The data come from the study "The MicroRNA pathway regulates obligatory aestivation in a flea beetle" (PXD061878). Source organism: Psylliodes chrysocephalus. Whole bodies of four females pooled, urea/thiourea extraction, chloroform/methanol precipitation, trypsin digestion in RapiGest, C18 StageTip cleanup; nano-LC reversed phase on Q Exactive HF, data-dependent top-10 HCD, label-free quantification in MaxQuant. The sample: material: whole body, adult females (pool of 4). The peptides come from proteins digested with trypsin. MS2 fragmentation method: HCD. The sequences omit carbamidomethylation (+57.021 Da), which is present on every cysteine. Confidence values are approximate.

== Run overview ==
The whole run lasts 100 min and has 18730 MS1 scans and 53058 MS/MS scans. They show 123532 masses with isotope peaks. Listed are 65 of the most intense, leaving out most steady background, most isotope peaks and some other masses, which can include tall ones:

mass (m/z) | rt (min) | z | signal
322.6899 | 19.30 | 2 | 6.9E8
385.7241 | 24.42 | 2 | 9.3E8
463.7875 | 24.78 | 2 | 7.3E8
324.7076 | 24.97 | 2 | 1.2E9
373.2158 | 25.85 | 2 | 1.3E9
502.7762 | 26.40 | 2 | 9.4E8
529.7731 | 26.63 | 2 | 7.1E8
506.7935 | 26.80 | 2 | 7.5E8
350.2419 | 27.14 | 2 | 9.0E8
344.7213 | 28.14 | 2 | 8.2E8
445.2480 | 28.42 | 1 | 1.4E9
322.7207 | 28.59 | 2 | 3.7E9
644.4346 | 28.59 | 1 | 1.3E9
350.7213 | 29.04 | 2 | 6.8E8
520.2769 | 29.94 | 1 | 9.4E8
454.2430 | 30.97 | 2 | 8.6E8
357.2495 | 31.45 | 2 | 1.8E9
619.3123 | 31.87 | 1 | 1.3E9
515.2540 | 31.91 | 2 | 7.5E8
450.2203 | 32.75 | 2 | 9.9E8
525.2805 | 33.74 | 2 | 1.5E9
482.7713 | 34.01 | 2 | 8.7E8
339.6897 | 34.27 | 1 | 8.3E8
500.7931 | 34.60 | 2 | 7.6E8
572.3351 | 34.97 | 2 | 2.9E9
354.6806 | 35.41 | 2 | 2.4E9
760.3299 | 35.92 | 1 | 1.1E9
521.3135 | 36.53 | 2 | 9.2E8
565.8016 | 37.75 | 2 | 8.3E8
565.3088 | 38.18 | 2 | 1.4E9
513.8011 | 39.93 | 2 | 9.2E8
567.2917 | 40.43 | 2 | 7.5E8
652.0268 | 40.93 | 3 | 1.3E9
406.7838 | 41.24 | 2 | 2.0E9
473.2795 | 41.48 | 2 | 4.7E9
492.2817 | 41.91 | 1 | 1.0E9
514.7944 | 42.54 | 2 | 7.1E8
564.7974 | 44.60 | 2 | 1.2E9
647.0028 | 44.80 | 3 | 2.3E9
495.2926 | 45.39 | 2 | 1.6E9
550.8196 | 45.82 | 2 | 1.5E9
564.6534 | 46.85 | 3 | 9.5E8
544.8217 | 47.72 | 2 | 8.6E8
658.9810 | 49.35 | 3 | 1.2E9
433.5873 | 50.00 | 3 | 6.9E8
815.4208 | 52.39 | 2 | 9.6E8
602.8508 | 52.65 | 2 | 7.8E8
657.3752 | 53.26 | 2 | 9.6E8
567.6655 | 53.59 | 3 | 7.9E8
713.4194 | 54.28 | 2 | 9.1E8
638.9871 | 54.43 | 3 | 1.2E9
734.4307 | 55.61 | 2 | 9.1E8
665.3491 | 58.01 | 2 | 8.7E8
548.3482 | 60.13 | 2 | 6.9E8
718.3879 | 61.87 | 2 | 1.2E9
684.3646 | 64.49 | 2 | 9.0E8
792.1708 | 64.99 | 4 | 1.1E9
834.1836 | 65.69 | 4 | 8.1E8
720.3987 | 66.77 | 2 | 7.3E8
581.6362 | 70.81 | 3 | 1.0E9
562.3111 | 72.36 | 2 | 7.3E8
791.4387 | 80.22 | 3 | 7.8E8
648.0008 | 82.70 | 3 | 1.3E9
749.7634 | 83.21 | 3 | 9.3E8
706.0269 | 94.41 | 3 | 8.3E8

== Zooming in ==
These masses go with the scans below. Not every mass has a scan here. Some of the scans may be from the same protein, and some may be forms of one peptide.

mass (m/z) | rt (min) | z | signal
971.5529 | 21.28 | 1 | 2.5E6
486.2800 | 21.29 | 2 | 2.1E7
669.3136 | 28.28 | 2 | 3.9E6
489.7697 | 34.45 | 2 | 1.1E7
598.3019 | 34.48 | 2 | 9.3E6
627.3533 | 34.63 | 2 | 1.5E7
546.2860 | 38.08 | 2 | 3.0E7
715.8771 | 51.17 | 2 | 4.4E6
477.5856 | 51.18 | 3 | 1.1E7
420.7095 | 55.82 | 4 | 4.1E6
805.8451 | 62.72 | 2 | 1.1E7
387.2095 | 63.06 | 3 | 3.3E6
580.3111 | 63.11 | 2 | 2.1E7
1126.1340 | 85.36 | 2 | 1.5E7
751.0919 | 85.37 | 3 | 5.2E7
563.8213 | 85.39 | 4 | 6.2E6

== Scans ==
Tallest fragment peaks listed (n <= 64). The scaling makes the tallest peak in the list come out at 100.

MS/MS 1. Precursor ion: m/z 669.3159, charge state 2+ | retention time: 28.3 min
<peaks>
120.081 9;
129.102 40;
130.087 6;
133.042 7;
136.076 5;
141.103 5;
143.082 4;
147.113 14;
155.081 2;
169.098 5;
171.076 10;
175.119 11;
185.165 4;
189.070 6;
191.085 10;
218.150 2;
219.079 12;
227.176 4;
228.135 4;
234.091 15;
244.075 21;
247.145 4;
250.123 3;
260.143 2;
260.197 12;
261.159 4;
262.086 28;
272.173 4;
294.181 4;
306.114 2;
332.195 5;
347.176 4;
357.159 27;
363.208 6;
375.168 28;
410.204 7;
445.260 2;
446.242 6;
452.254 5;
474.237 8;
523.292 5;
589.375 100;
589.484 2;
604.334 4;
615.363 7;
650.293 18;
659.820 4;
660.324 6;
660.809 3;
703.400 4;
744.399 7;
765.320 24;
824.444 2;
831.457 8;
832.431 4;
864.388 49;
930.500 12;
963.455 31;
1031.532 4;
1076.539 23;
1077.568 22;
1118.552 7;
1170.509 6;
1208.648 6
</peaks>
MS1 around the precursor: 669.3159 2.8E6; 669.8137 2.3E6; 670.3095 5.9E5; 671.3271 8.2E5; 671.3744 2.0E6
Assigned peaks: 175.12 is y1 +R | 650.29 is y5 | 765.32 is y6 +D | 864.39 is y7 +V | 963.46 is y8 +V | 1076.54 is y9 +L | 262.09 is b2 +CT | 375.17 is b3 +L | 474.24 is b4 +V | 244.08 is b2-H2O | 357.16 is b3-H2O | 133.04 is a1 | 234.09 is a2 | 347.18 is a3 | 446.24 is a4
Match: CTLVVDSQMER [firm, 99%]
Source protein: Uncharacterized protein (PSYICH_LOCUS10826, A0A9P0CZT8)

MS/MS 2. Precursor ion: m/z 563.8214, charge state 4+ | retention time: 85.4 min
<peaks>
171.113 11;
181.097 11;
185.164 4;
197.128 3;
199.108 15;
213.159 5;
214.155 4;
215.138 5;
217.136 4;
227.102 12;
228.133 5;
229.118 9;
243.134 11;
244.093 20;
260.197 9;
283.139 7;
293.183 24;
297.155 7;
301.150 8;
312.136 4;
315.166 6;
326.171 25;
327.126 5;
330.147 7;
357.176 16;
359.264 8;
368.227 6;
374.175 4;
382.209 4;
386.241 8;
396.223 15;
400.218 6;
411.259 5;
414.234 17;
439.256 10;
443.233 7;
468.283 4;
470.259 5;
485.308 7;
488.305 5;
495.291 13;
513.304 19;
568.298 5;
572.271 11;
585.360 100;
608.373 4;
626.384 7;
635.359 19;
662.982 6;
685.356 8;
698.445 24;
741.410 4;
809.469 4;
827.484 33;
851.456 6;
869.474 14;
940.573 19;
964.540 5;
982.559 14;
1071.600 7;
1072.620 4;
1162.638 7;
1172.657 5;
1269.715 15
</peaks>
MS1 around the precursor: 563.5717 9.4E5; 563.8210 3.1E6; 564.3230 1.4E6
Assigned peaks: 260.20 is y2 +IK | 359.26 is y3 +V | 488.31 is y4 +E | 585.36 is y5 +P | 293.18 is y5++ | 698.45 is y6 +I | 827.48 is y7 +E | 940.57 is y8 +L | 1071.60 is y9 +M | 1172.66 is y10 +T | 1269.72 is y11 +P | 635.36 is y11++ | 171.11 is b2 +LG | 228.13 is b3 +G | 315.17 is b4 +S | 414.23 is b5 +V | 513.30 is b6 +V | 626.38 is b7 +L | 741.41 is b8 +D | 869.47 is b9 +Q | 982.56 is b10 +L | 809.47 is y7-H2O | 297.16 is b4-H2O | 396.22 is b5-H2O | 495.29 is b6-H2O | 608.37 is b7-H2O | 851.46 is b9-H2O | 964.54 is b10-H2O | 1162.64 is b12-H2O | 386.24 is a5 | 485.31 is a6 | 181.10 is internal PT-H2O | 185.16 is internal VL-CO | 199.11 is internal PT | 213.16 is internal VL | 215.14 is internal LE-CO | 227.10 is internal PE | 229.12 is internal LD | 243.13 is internal LE | 244.09 is internal DQ | 301.15 is internal GGSV | 312.14 is internal PTM-H2O | 326.17 is internal PEV | 330.15 is internal PTM | 357.18 is internal LDQ | 374.18 is internal MLE | 439.26 is internal IPEV | 443.23 is internal LPTM | 470.26 is internal LDQL | 572.27 is internal PTMLE | 685.36 is internal PTMLEI
Match: LGGSVVLDQLPTMLEIPEVIK isolated at M+1 [firm, 99%]
Source protein: Uncharacterized protein (PSYICH_LOCUS10826, A0A9P0CZT8)

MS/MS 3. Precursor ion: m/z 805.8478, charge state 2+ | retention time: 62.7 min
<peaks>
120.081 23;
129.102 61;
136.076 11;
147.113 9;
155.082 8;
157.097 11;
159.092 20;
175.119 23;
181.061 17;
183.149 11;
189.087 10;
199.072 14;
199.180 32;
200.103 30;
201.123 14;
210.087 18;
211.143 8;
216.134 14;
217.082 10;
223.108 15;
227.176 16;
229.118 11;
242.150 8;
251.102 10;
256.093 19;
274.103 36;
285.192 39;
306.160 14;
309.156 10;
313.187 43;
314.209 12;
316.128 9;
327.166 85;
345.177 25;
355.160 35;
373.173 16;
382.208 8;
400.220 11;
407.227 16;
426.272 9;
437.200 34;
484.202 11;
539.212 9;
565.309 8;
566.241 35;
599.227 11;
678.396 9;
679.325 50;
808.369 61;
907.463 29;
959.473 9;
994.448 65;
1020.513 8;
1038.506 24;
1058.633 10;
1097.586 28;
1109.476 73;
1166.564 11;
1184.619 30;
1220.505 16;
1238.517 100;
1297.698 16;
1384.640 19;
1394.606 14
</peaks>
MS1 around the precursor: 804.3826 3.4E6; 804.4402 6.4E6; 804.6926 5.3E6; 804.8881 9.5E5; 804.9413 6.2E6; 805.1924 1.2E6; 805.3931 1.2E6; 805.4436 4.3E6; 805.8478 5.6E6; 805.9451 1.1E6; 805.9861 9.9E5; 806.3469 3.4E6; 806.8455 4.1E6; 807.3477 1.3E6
Assigned peaks: 175.12 is y1 +R | 306.16 is y2 +M | 437.20 is y3 +M | 566.24 is y4 +E | 679.33 is y5 +L | 808.37 is y6 +E | 994.45 is y7 +W | 1109.48 is y8 +D | 1238.52 is y9 +E | 1394.61 is y11 +GV | 217.08 is b2 +ES | 274.10 is b3 +G | 373.17 is b4 +V | 1220.51 is y9-H2O | 199.07 is b2-H2O | 256.09 is b3-H2O | 355.16 is b4-H2O | 484.20 is b5-H2O | 599.23 is b6-H2O | 189.09 is a2 | 345.18 is a4 | 129.10 is internal GV-CO | 157.10 is internal GV | 201.12 is internal VE-CO | 229.12 is internal VE | 316.13 is internal WE | 159.09 is immonium W
Match: ESGVEDWELEMMR [firm, 99%]
Source protein: Uncharacterized protein (PSYICH_LOCUS10826, A0A9P0CZT8)
Apparently also in the isolation window: IISMQMGGDLGAVYR [z=2] - 227.18 is b2 | 314.21 is b3 | 565.31 is y5 | 678.40 is y6 | 907.46 is y9 | 1038.51 is y10 | 1166.56 is y11 | 1384.64 is y13

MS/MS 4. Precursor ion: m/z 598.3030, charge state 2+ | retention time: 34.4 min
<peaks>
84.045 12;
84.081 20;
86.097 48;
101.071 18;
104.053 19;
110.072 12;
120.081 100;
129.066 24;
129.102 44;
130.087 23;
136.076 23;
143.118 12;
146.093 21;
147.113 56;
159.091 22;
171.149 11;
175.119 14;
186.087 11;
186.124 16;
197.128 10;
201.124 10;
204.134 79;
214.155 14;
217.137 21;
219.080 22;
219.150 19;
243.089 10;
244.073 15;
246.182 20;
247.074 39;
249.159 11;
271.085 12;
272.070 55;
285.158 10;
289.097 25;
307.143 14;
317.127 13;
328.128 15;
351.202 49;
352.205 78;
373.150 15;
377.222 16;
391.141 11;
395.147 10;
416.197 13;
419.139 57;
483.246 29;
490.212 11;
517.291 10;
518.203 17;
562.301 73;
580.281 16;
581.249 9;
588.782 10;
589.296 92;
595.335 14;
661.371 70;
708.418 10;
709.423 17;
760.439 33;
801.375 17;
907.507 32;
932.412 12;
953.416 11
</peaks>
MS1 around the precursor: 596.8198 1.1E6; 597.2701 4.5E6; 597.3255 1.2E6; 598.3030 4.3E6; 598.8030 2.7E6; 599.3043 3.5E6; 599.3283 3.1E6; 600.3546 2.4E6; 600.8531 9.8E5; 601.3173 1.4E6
Assigned peaks: 147.11 is y1 +K | 246.18 is y2 +V | 377.22 is y3 +M | 562.30 is y5 +GQ | 661.37 is y6 +V | 760.44 is y7 +V | 907.51 is y8 +F | 289.10 is b2 +QC | 129.10 is y1-H2O | 130.09 is y1-NH3 | 271.09 is b2-H2O | 272.07 is b2-NH3 | 419.14 is b3-NH3 | 518.20 is b4-NH3 | 801.38 is b7-H2O | 932.41 is b8-H2O | 101.07 is a1 | 589.30 is prec-H2O++ | 186.09 is internal GQ | 285.16 is internal VGQ | 317.13 is internal GQM | 416.20 is internal VGQM | 84.05 is immonium Q-NH3 | 84.08 is immonium K-NH3 | 104.05 is immonium M | 120.08 is immonium F
Match: QCFVVGQMVK [firm, 99%]
Source protein: Uncharacterized protein (PSYICH_LOCUS10826, A0A9P0CZT8)

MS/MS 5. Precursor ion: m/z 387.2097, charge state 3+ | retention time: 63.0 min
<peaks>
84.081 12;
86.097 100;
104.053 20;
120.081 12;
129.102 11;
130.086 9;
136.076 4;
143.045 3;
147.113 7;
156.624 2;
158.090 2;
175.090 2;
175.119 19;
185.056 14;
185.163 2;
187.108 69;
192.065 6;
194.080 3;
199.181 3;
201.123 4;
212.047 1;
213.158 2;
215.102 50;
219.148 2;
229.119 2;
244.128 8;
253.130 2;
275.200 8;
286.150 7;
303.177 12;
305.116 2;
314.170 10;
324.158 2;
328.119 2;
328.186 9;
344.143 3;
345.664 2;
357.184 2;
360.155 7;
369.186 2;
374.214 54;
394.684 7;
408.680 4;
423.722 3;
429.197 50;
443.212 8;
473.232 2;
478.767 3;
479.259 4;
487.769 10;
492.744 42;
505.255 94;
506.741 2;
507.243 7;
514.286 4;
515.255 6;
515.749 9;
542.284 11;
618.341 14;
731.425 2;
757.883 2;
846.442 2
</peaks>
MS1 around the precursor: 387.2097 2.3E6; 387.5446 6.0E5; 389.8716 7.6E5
Assigned peaks: 175.12 is y1 +R | 303.18 is y2 +Q | 374.21 is y3 +A | 505.26 is y4 +M | 253.13 is y4++ | 618.34 is y5 +I | 731.43 is y6 +I | 846.44 is y7 +D | 423.72 is y7++ | 215.10 is b2 +DV | 314.17 is b3 +V | 429.20 is b4 +D | 542.28 is b5 +I | 158.09 is y1-NH3 | 286.15 is y2-NH3 | 357.18 is y3-NH3 | 514.29 is y9-NH3++ | 187.11 is a2 | 201.12 is internal DI-CO | 229.12 is internal DI | 328.19 is internal VDI | 86.10 is immonium L/I | 104.05 is immonium M
Match: DVVDIIMAQR [firm, 99%]
Source protein: Uncharacterized protein (PSYICH_LOCUS10826, A0A9P0CZT8)

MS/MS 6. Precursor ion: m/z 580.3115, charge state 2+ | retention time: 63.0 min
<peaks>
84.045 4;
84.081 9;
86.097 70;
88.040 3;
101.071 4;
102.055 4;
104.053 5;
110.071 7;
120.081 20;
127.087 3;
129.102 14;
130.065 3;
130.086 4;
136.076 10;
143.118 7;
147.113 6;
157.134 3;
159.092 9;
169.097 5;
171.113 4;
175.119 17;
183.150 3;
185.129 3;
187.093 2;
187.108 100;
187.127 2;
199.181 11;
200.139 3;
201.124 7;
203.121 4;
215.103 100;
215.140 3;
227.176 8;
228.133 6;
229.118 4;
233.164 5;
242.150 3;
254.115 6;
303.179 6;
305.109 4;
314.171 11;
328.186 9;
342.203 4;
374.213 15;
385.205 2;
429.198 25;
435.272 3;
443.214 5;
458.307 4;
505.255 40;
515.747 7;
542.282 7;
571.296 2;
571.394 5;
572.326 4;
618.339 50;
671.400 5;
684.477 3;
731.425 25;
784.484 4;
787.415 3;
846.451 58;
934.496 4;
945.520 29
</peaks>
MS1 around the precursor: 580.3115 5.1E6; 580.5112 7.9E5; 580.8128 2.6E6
The same neutral mass as scan 5, in a different charge state and at about the same time. Shared peaks include that scan's b5, y1, y2, y3, y4, y5, y6 and y7.
Assigned peaks: 175.12 is y1 +R | 303.18 is y2 +Q | 374.21 is y3 +A | 505.26 is y4 +M | 618.34 is y5 +I | 731.43 is y6 +I | 846.45 is y7 +D | 945.52 is y8 +V | 215.10 is b2 +DV | 314.17 is b3 +V | 429.20 is b4 +D | 542.28 is b5 +I | 88.04 is a1 | 187.11 is a2 | 199.18 is internal II-CO | 201.12 is internal DI-CO | 227.18 is internal II | 229.12 is internal DI | 328.19 is internal VDI | 342.20 is internal DII | 84.05 is immonium Q-NH3 | 86.10 is immonium L/I | 101.07 is immonium Q | 104.05 is immonium M
Match: DVVDIIMAQR [firm, 99%]
Source protein: Uncharacterized protein (PSYICH_LOCUS10826, A0A9P0CZT8)

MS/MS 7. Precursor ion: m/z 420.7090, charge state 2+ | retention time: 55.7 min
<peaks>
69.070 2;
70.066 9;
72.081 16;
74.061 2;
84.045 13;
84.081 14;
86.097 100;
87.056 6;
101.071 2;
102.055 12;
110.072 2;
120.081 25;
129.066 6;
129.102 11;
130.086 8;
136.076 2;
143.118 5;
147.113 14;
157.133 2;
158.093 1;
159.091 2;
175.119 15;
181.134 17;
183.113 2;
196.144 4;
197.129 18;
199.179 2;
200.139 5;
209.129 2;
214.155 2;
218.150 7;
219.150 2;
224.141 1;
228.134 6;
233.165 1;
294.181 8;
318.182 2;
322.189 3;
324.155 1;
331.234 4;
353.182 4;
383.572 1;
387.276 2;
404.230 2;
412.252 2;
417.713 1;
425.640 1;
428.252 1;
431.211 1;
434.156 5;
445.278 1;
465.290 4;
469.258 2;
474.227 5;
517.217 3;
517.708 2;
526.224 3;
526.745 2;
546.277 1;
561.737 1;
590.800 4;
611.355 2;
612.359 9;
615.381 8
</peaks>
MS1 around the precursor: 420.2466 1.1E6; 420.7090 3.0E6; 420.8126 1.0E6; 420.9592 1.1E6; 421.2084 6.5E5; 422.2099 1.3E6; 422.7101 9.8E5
Assigned peaks: no ion series assigned
Match: none found

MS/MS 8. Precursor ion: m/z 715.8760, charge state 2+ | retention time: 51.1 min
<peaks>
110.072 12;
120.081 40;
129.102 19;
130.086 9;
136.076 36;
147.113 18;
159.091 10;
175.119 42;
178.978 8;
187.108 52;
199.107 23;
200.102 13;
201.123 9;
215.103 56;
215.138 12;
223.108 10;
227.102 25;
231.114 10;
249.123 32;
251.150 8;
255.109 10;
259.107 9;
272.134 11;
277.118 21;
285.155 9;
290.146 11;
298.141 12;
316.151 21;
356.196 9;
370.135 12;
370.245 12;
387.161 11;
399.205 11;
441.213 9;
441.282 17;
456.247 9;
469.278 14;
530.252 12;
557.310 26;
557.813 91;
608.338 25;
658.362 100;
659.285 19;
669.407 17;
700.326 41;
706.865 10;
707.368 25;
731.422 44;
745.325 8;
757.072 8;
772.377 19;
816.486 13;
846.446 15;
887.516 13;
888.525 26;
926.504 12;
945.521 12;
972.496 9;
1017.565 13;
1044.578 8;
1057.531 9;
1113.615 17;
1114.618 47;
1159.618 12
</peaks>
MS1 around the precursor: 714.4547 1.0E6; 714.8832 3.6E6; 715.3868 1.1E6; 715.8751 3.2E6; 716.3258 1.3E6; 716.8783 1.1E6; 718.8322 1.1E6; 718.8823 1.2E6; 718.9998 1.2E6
Relative to scan 6, this peptide measures about 271.13 Da heavier. The peaks in common include that scan's y1, y6, y7 and y8. Moved by the same mass: scan 6's b4 to 700.33 (b6 here).
Assigned peaks: 175.12 is y1 +R | 731.42 is y6 | 846.45 is y7 +D | 945.52 is y8 +V | 1044.58 is y9 +V | 1159.62 is y10 +D | 658.36 is y11++ +R | 272.13 is b2 +DR | 387.16 is b3 +D | 700.33 is b6 +VVD | 926.50 is b8 +II | 1057.53 is b9 +M | 255.11 is b2-NH3 | 370.14 is b3-NH3 | 706.87 is prec-H2O++ | 707.37 is prec-NH3++
Match: DRDVVDIIMAQR [firm, 99%]
Source protein: Uncharacterized protein (PSYICH_LOCUS10826, A0A9P0CZT8)

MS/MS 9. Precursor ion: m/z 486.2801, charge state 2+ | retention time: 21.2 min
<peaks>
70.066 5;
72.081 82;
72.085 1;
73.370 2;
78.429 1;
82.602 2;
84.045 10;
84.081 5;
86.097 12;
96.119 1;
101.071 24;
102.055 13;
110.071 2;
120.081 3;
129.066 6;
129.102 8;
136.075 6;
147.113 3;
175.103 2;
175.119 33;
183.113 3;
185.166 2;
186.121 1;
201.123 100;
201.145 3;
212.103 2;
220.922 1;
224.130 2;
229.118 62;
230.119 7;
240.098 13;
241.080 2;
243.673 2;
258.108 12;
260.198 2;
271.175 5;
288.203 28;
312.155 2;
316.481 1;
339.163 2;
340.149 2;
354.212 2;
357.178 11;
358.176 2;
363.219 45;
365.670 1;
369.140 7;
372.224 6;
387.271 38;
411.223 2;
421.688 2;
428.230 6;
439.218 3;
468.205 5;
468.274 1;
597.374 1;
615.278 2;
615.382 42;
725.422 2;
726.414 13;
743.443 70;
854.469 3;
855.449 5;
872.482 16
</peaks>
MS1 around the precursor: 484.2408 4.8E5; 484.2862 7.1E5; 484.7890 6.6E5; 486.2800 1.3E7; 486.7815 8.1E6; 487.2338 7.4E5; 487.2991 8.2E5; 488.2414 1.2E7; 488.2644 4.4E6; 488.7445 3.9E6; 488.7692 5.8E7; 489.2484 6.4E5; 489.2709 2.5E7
Assigned peaks: 175.12 is y1 +R | 288.20 is y2 +I | 387.27 is y3 +V | 243.67 is y4++ +V | 615.38 is y5 +E | 743.44 is y6 +Q | 372.22 is y6++ | 872.48 is y7 +E | 229.12 is b2 +VE | 357.18 is b3 +Q | 271.18 is y2-NH3 | 597.37 is y5-H2O | 726.41 is y6-NH3 | 363.22 is y6-H2O++ | 854.47 is y7-H2O | 855.45 is y7-NH3 | 428.23 is y7-NH3++ | 339.16 is b3-H2O | 340.15 is b3-NH3 | 468.21 is b4-H2O | 201.12 is a2 | 240.10 is internal EQ-H2O | 258.11 is internal EQ | 72.08 is immonium V | 84.05 is immonium E-H2O | 86.10 is immonium L/I | 101.07 is immonium Q | 102.06 is immonium E
Match: VEQEVVIR [firm, 99%]
Source protein: Uncharacterized protein (PSYICH_LOCUS10826, A0A9P0CZT8)

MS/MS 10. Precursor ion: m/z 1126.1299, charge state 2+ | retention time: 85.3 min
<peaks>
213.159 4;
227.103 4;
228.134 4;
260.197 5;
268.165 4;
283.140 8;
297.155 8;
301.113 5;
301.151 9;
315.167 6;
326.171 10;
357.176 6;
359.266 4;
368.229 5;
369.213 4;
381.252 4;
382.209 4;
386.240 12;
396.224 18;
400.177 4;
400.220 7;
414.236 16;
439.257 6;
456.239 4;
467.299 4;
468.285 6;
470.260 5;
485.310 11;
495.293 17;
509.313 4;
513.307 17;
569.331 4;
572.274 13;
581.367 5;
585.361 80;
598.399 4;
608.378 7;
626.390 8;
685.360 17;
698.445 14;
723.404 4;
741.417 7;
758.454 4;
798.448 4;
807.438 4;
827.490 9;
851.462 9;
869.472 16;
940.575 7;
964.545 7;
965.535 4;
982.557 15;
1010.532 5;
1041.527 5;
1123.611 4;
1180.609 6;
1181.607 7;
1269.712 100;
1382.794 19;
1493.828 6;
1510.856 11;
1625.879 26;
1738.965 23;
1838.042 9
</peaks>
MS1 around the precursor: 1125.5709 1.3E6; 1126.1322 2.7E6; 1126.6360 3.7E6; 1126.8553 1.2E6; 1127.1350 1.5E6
Assigned peaks: 260.20 is y2 +IK | 359.27 is y3 +V | 585.36 is y5 +PE | 698.45 is y6 +I | 827.49 is y7 +E | 940.58 is y8 +L | 1269.71 is y11 +PTM | 1382.79 is y12 +L | 1510.86 is y13 +Q | 1625.88 is y14 +D | 1738.97 is y15 +L | 1838.04 is y16 +V | 228.13 is b3 +LGG | 315.17 is b4 +S | 414.24 is b5 +V | 513.31 is b6 +V | 626.39 is b7 +L | 741.42 is b8 +D | 869.47 is b9 +Q | 982.56 is b10 +L | 1493.83 is y13-NH3 | 297.16 is b4-H2O | 396.22 is b5-H2O | 495.29 is b6-H2O | 608.38 is b7-H2O | 723.40 is b8-H2O | 851.46 is b9-H2O | 964.55 is b10-H2O | 965.54 is b10-NH3 | 386.24 is a5 | 485.31 is a6 | 213.16 is internal VL | 227.10 is internal PE | 301.15 is internal GGSV | 326.17 is internal PEV | 357.18 is internal LDQ | 439.26 is internal IPEV | 470.26 is internal LDQL | 572.27 is internal PTMLE | 685.36 is internal PTMLEI
Match: LGGSVVLDQLPTMLEIPEVIK [firm, 99%]
Source protein: Uncharacterized protein (PSYICH_LOCUS10826, A0A9P0CZT8)

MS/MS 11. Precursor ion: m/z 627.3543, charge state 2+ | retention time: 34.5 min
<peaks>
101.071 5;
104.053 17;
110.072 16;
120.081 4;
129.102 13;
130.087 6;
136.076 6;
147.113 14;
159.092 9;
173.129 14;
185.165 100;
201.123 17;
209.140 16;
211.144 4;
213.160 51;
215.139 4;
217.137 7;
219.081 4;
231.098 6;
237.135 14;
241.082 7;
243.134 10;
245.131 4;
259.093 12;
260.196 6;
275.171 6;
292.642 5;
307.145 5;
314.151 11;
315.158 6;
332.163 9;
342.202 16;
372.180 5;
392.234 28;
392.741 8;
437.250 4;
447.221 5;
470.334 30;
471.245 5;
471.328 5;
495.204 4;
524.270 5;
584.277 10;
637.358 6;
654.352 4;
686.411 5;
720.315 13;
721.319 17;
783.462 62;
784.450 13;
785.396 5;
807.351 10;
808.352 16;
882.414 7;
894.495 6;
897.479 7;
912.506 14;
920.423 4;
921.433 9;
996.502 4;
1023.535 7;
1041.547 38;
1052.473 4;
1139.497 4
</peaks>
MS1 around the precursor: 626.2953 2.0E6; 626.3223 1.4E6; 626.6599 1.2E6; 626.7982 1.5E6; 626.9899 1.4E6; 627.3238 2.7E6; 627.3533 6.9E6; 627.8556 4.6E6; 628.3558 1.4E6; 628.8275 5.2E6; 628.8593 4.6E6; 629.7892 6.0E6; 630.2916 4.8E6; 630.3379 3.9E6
Assigned peaks: 147.11 is y1 +K | 260.20 is y2 +I | 470.33 is y4 +PL | 686.41 is y6 +SE | 783.46 is y7 +P | 392.23 is y7++ | 912.51 is y8 +E | 1041.55 is y9 +E | 213.16 is b2 +VI | 342.20 is b3 +E | 471.25 is b4 +E | 129.10 is y1-H2O | 130.09 is y1-NH3 | 894.50 is y8-H2O | 1023.54 is y9-H2O | 185.17 is a2 | 211.14 is internal PL | 215.14 is internal IE-CO | 231.10 is internal EE-CO | 241.08 is internal EE-H2O | 243.13 is internal IE | 259.09 is internal EE | 524.27 is internal PSEPL | 637.36 is internal PSEPLI
Match: VIEEPSEPLIK [firm, 99%]
Source protein: Uncharacterized protein (PSYICH_LOCUS10826, A0A9P0CZT8)
Apparently also in the isolation window: LSMLSPQGMCK [z=2] - 201.12 is b2 | 307.15 is y2 | 332.16 is b3 | 495.20 is y4 | 720.32 is y6 | 807.35 is y7

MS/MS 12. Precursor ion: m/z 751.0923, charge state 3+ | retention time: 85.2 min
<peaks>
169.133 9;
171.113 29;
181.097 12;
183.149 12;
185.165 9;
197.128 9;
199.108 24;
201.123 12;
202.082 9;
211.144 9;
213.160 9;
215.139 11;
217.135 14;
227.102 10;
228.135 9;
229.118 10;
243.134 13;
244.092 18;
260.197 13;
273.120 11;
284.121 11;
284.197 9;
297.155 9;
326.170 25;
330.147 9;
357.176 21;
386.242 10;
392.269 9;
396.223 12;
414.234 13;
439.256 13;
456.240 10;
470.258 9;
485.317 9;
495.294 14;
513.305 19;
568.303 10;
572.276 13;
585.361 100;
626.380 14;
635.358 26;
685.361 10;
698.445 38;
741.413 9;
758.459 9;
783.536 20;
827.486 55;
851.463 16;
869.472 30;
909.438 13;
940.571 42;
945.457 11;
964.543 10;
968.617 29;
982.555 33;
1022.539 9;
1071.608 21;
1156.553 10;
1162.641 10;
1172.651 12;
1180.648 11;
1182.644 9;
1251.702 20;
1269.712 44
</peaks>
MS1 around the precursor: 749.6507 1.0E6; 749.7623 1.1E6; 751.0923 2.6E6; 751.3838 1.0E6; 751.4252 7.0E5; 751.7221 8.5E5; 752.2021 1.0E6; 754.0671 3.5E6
The same neutral mass as scan 10, at another charge and at about the same time. Recurring here: that scan's b9, b10, y2, y5, y6, y7, y8 and y11.
Assigned peaks: 260.20 is y2 +IK | 585.36 is y5 +PEV | 698.45 is y6 +I | 827.49 is y7 +E | 940.57 is y8 +L | 1071.61 is y9 +M | 1172.65 is y10 +T | 1269.71 is y11 +P | 635.36 is y11++ | 171.11 is b2 +LG | 228.14 is b3 +G | 414.23 is b5 +SV | 513.31 is b6 +V | 626.38 is b7 +L | 741.41 is b8 +D | 869.47 is b9 +Q | 982.56 is b10 +L | 1180.65 is b12 +PT | 1251.70 is y11-H2O | 297.16 is b4-H2O | 396.22 is b5-H2O | 495.29 is b6-H2O | 851.46 is b9-H2O | 964.54 is b10-H2O | 1162.64 is b12-H2O | 386.24 is a5 | 181.10 is internal PT-H2O | 183.15 is internal LP-CO | 185.17 is internal VL-CO | 199.11 is internal PT | 201.12 is internal LD-CO | 202.08 is internal GGS | 211.14 is internal LP | 213.16 is internal VL | 215.14 is internal LE-CO | 227.10 is internal PE | 229.12 is internal LD | 243.13 is internal LE | 244.09 is internal DQ | 326.17 is internal PEV | 330.15 is internal PTM | 357.18 is internal LDQ | 439.26 is internal IPEV | 470.26 is internal LDQL | 572.28 is internal PTMLE | 685.36 is internal PTMLEI
Match: LGGSVVLDQLPTMLEIPEVIK [firm, 99%]
Source protein: Uncharacterized protein (PSYICH_LOCUS10826, A0A9P0CZT8)

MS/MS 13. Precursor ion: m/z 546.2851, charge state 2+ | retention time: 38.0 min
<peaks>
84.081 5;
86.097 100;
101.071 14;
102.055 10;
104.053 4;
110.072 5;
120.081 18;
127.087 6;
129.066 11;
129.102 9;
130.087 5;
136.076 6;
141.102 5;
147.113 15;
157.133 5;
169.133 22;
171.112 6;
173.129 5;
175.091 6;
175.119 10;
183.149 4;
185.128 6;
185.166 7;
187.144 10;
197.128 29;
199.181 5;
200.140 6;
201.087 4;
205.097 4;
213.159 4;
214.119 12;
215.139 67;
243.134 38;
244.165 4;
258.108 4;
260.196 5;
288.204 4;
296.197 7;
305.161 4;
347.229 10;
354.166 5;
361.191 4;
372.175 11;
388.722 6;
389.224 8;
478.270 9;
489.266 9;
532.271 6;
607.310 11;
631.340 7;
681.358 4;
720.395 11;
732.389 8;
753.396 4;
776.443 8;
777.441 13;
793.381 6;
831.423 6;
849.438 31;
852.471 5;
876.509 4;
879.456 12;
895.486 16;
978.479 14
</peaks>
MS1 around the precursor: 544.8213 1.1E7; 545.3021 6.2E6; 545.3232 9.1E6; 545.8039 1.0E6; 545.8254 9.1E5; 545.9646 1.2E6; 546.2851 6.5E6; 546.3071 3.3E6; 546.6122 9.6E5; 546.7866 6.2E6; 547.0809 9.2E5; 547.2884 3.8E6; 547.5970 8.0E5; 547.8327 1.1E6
Assigned peaks: 147.11 is y1 +K | 260.20 is y2 +I | 347.23 is y3 +S | 478.27 is y4 +M | 607.31 is y5 +E | 720.40 is y6 +L | 849.44 is y7 +E | 978.48 is y8 +E | 243.13 is b2 +LE | 372.18 is b3 +E | 129.10 is y1-H2O | 130.09 is y1-NH3 | 831.42 is y7-H2O | 354.17 is b3-H2O | 215.14 is a2 | 84.08 is immonium K-NH3 | 86.10 is immonium L/I | 102.06 is immonium E | 104.05 is immonium M
Match: LEELEMSIK [firm, 99%]
Source protein: Uncharacterized protein (PSYICH_LOCUS10826, A0A9P0CZT8)

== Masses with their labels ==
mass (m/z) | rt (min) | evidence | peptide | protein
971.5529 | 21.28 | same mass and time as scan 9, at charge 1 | VEQEVVIR | Uncharacterized protein (A0A9P0CZT8)
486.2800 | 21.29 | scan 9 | VEQEVVIR | Uncharacterized protein (A0A9P0CZT8)
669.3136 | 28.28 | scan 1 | CTLVVDSQMER | Uncharacterized protein (A0A9P0CZT8)
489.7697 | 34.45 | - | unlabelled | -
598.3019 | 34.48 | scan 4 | QCFVVGQMVK | Uncharacterized protein (A0A9P0CZT8)
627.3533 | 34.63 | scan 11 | VIEEPSEPLIK | Uncharacterized protein (A0A9P0CZT8)
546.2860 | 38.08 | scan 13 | LEELEMSIK | Uncharacterized protein (A0A9P0CZT8)
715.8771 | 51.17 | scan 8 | DRDVVDIIMAQR | Uncharacterized protein (A0A9P0CZT8)
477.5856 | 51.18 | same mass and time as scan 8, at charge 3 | DRDVVDIIMAQR | Uncharacterized protein (A0A9P0CZT8)
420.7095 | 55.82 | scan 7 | unlabelled | -
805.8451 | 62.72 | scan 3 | ESGVEDWELEMMR | Uncharacterized protein (A0A9P0CZT8)
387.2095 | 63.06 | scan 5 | DVVDIIMAQR | Uncharacterized protein (A0A9P0CZT8)
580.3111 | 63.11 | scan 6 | DVVDIIMAQR | Uncharacterized protein (A0A9P0CZT8)
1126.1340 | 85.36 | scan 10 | LGGSVVLDQLPTMLEIPEVIK | Uncharacterized protein (A0A9P0CZT8)
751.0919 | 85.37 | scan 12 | LGGSVVLDQLPTMLEIPEVIK | Uncharacterized protein (A0A9P0CZT8)
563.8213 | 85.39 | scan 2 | LGGSVVLDQLPTMLEIPEVIK isolated at M+1 | Uncharacterized protein (A0A9P0CZT8)

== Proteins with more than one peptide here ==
- Scans 1, 2, 3, 4, 5, 6, 8, 9, 10, 11, 12 and 13: 9 peptides of Uncharacterized protein (PSYICH_LOCUS10826, A0A9P0CZT8). These scans cover residues 130-140, 144-155, 214-226, 298-318, 344-353, 447-454, 457-467 and 568-576 of its 617 residues.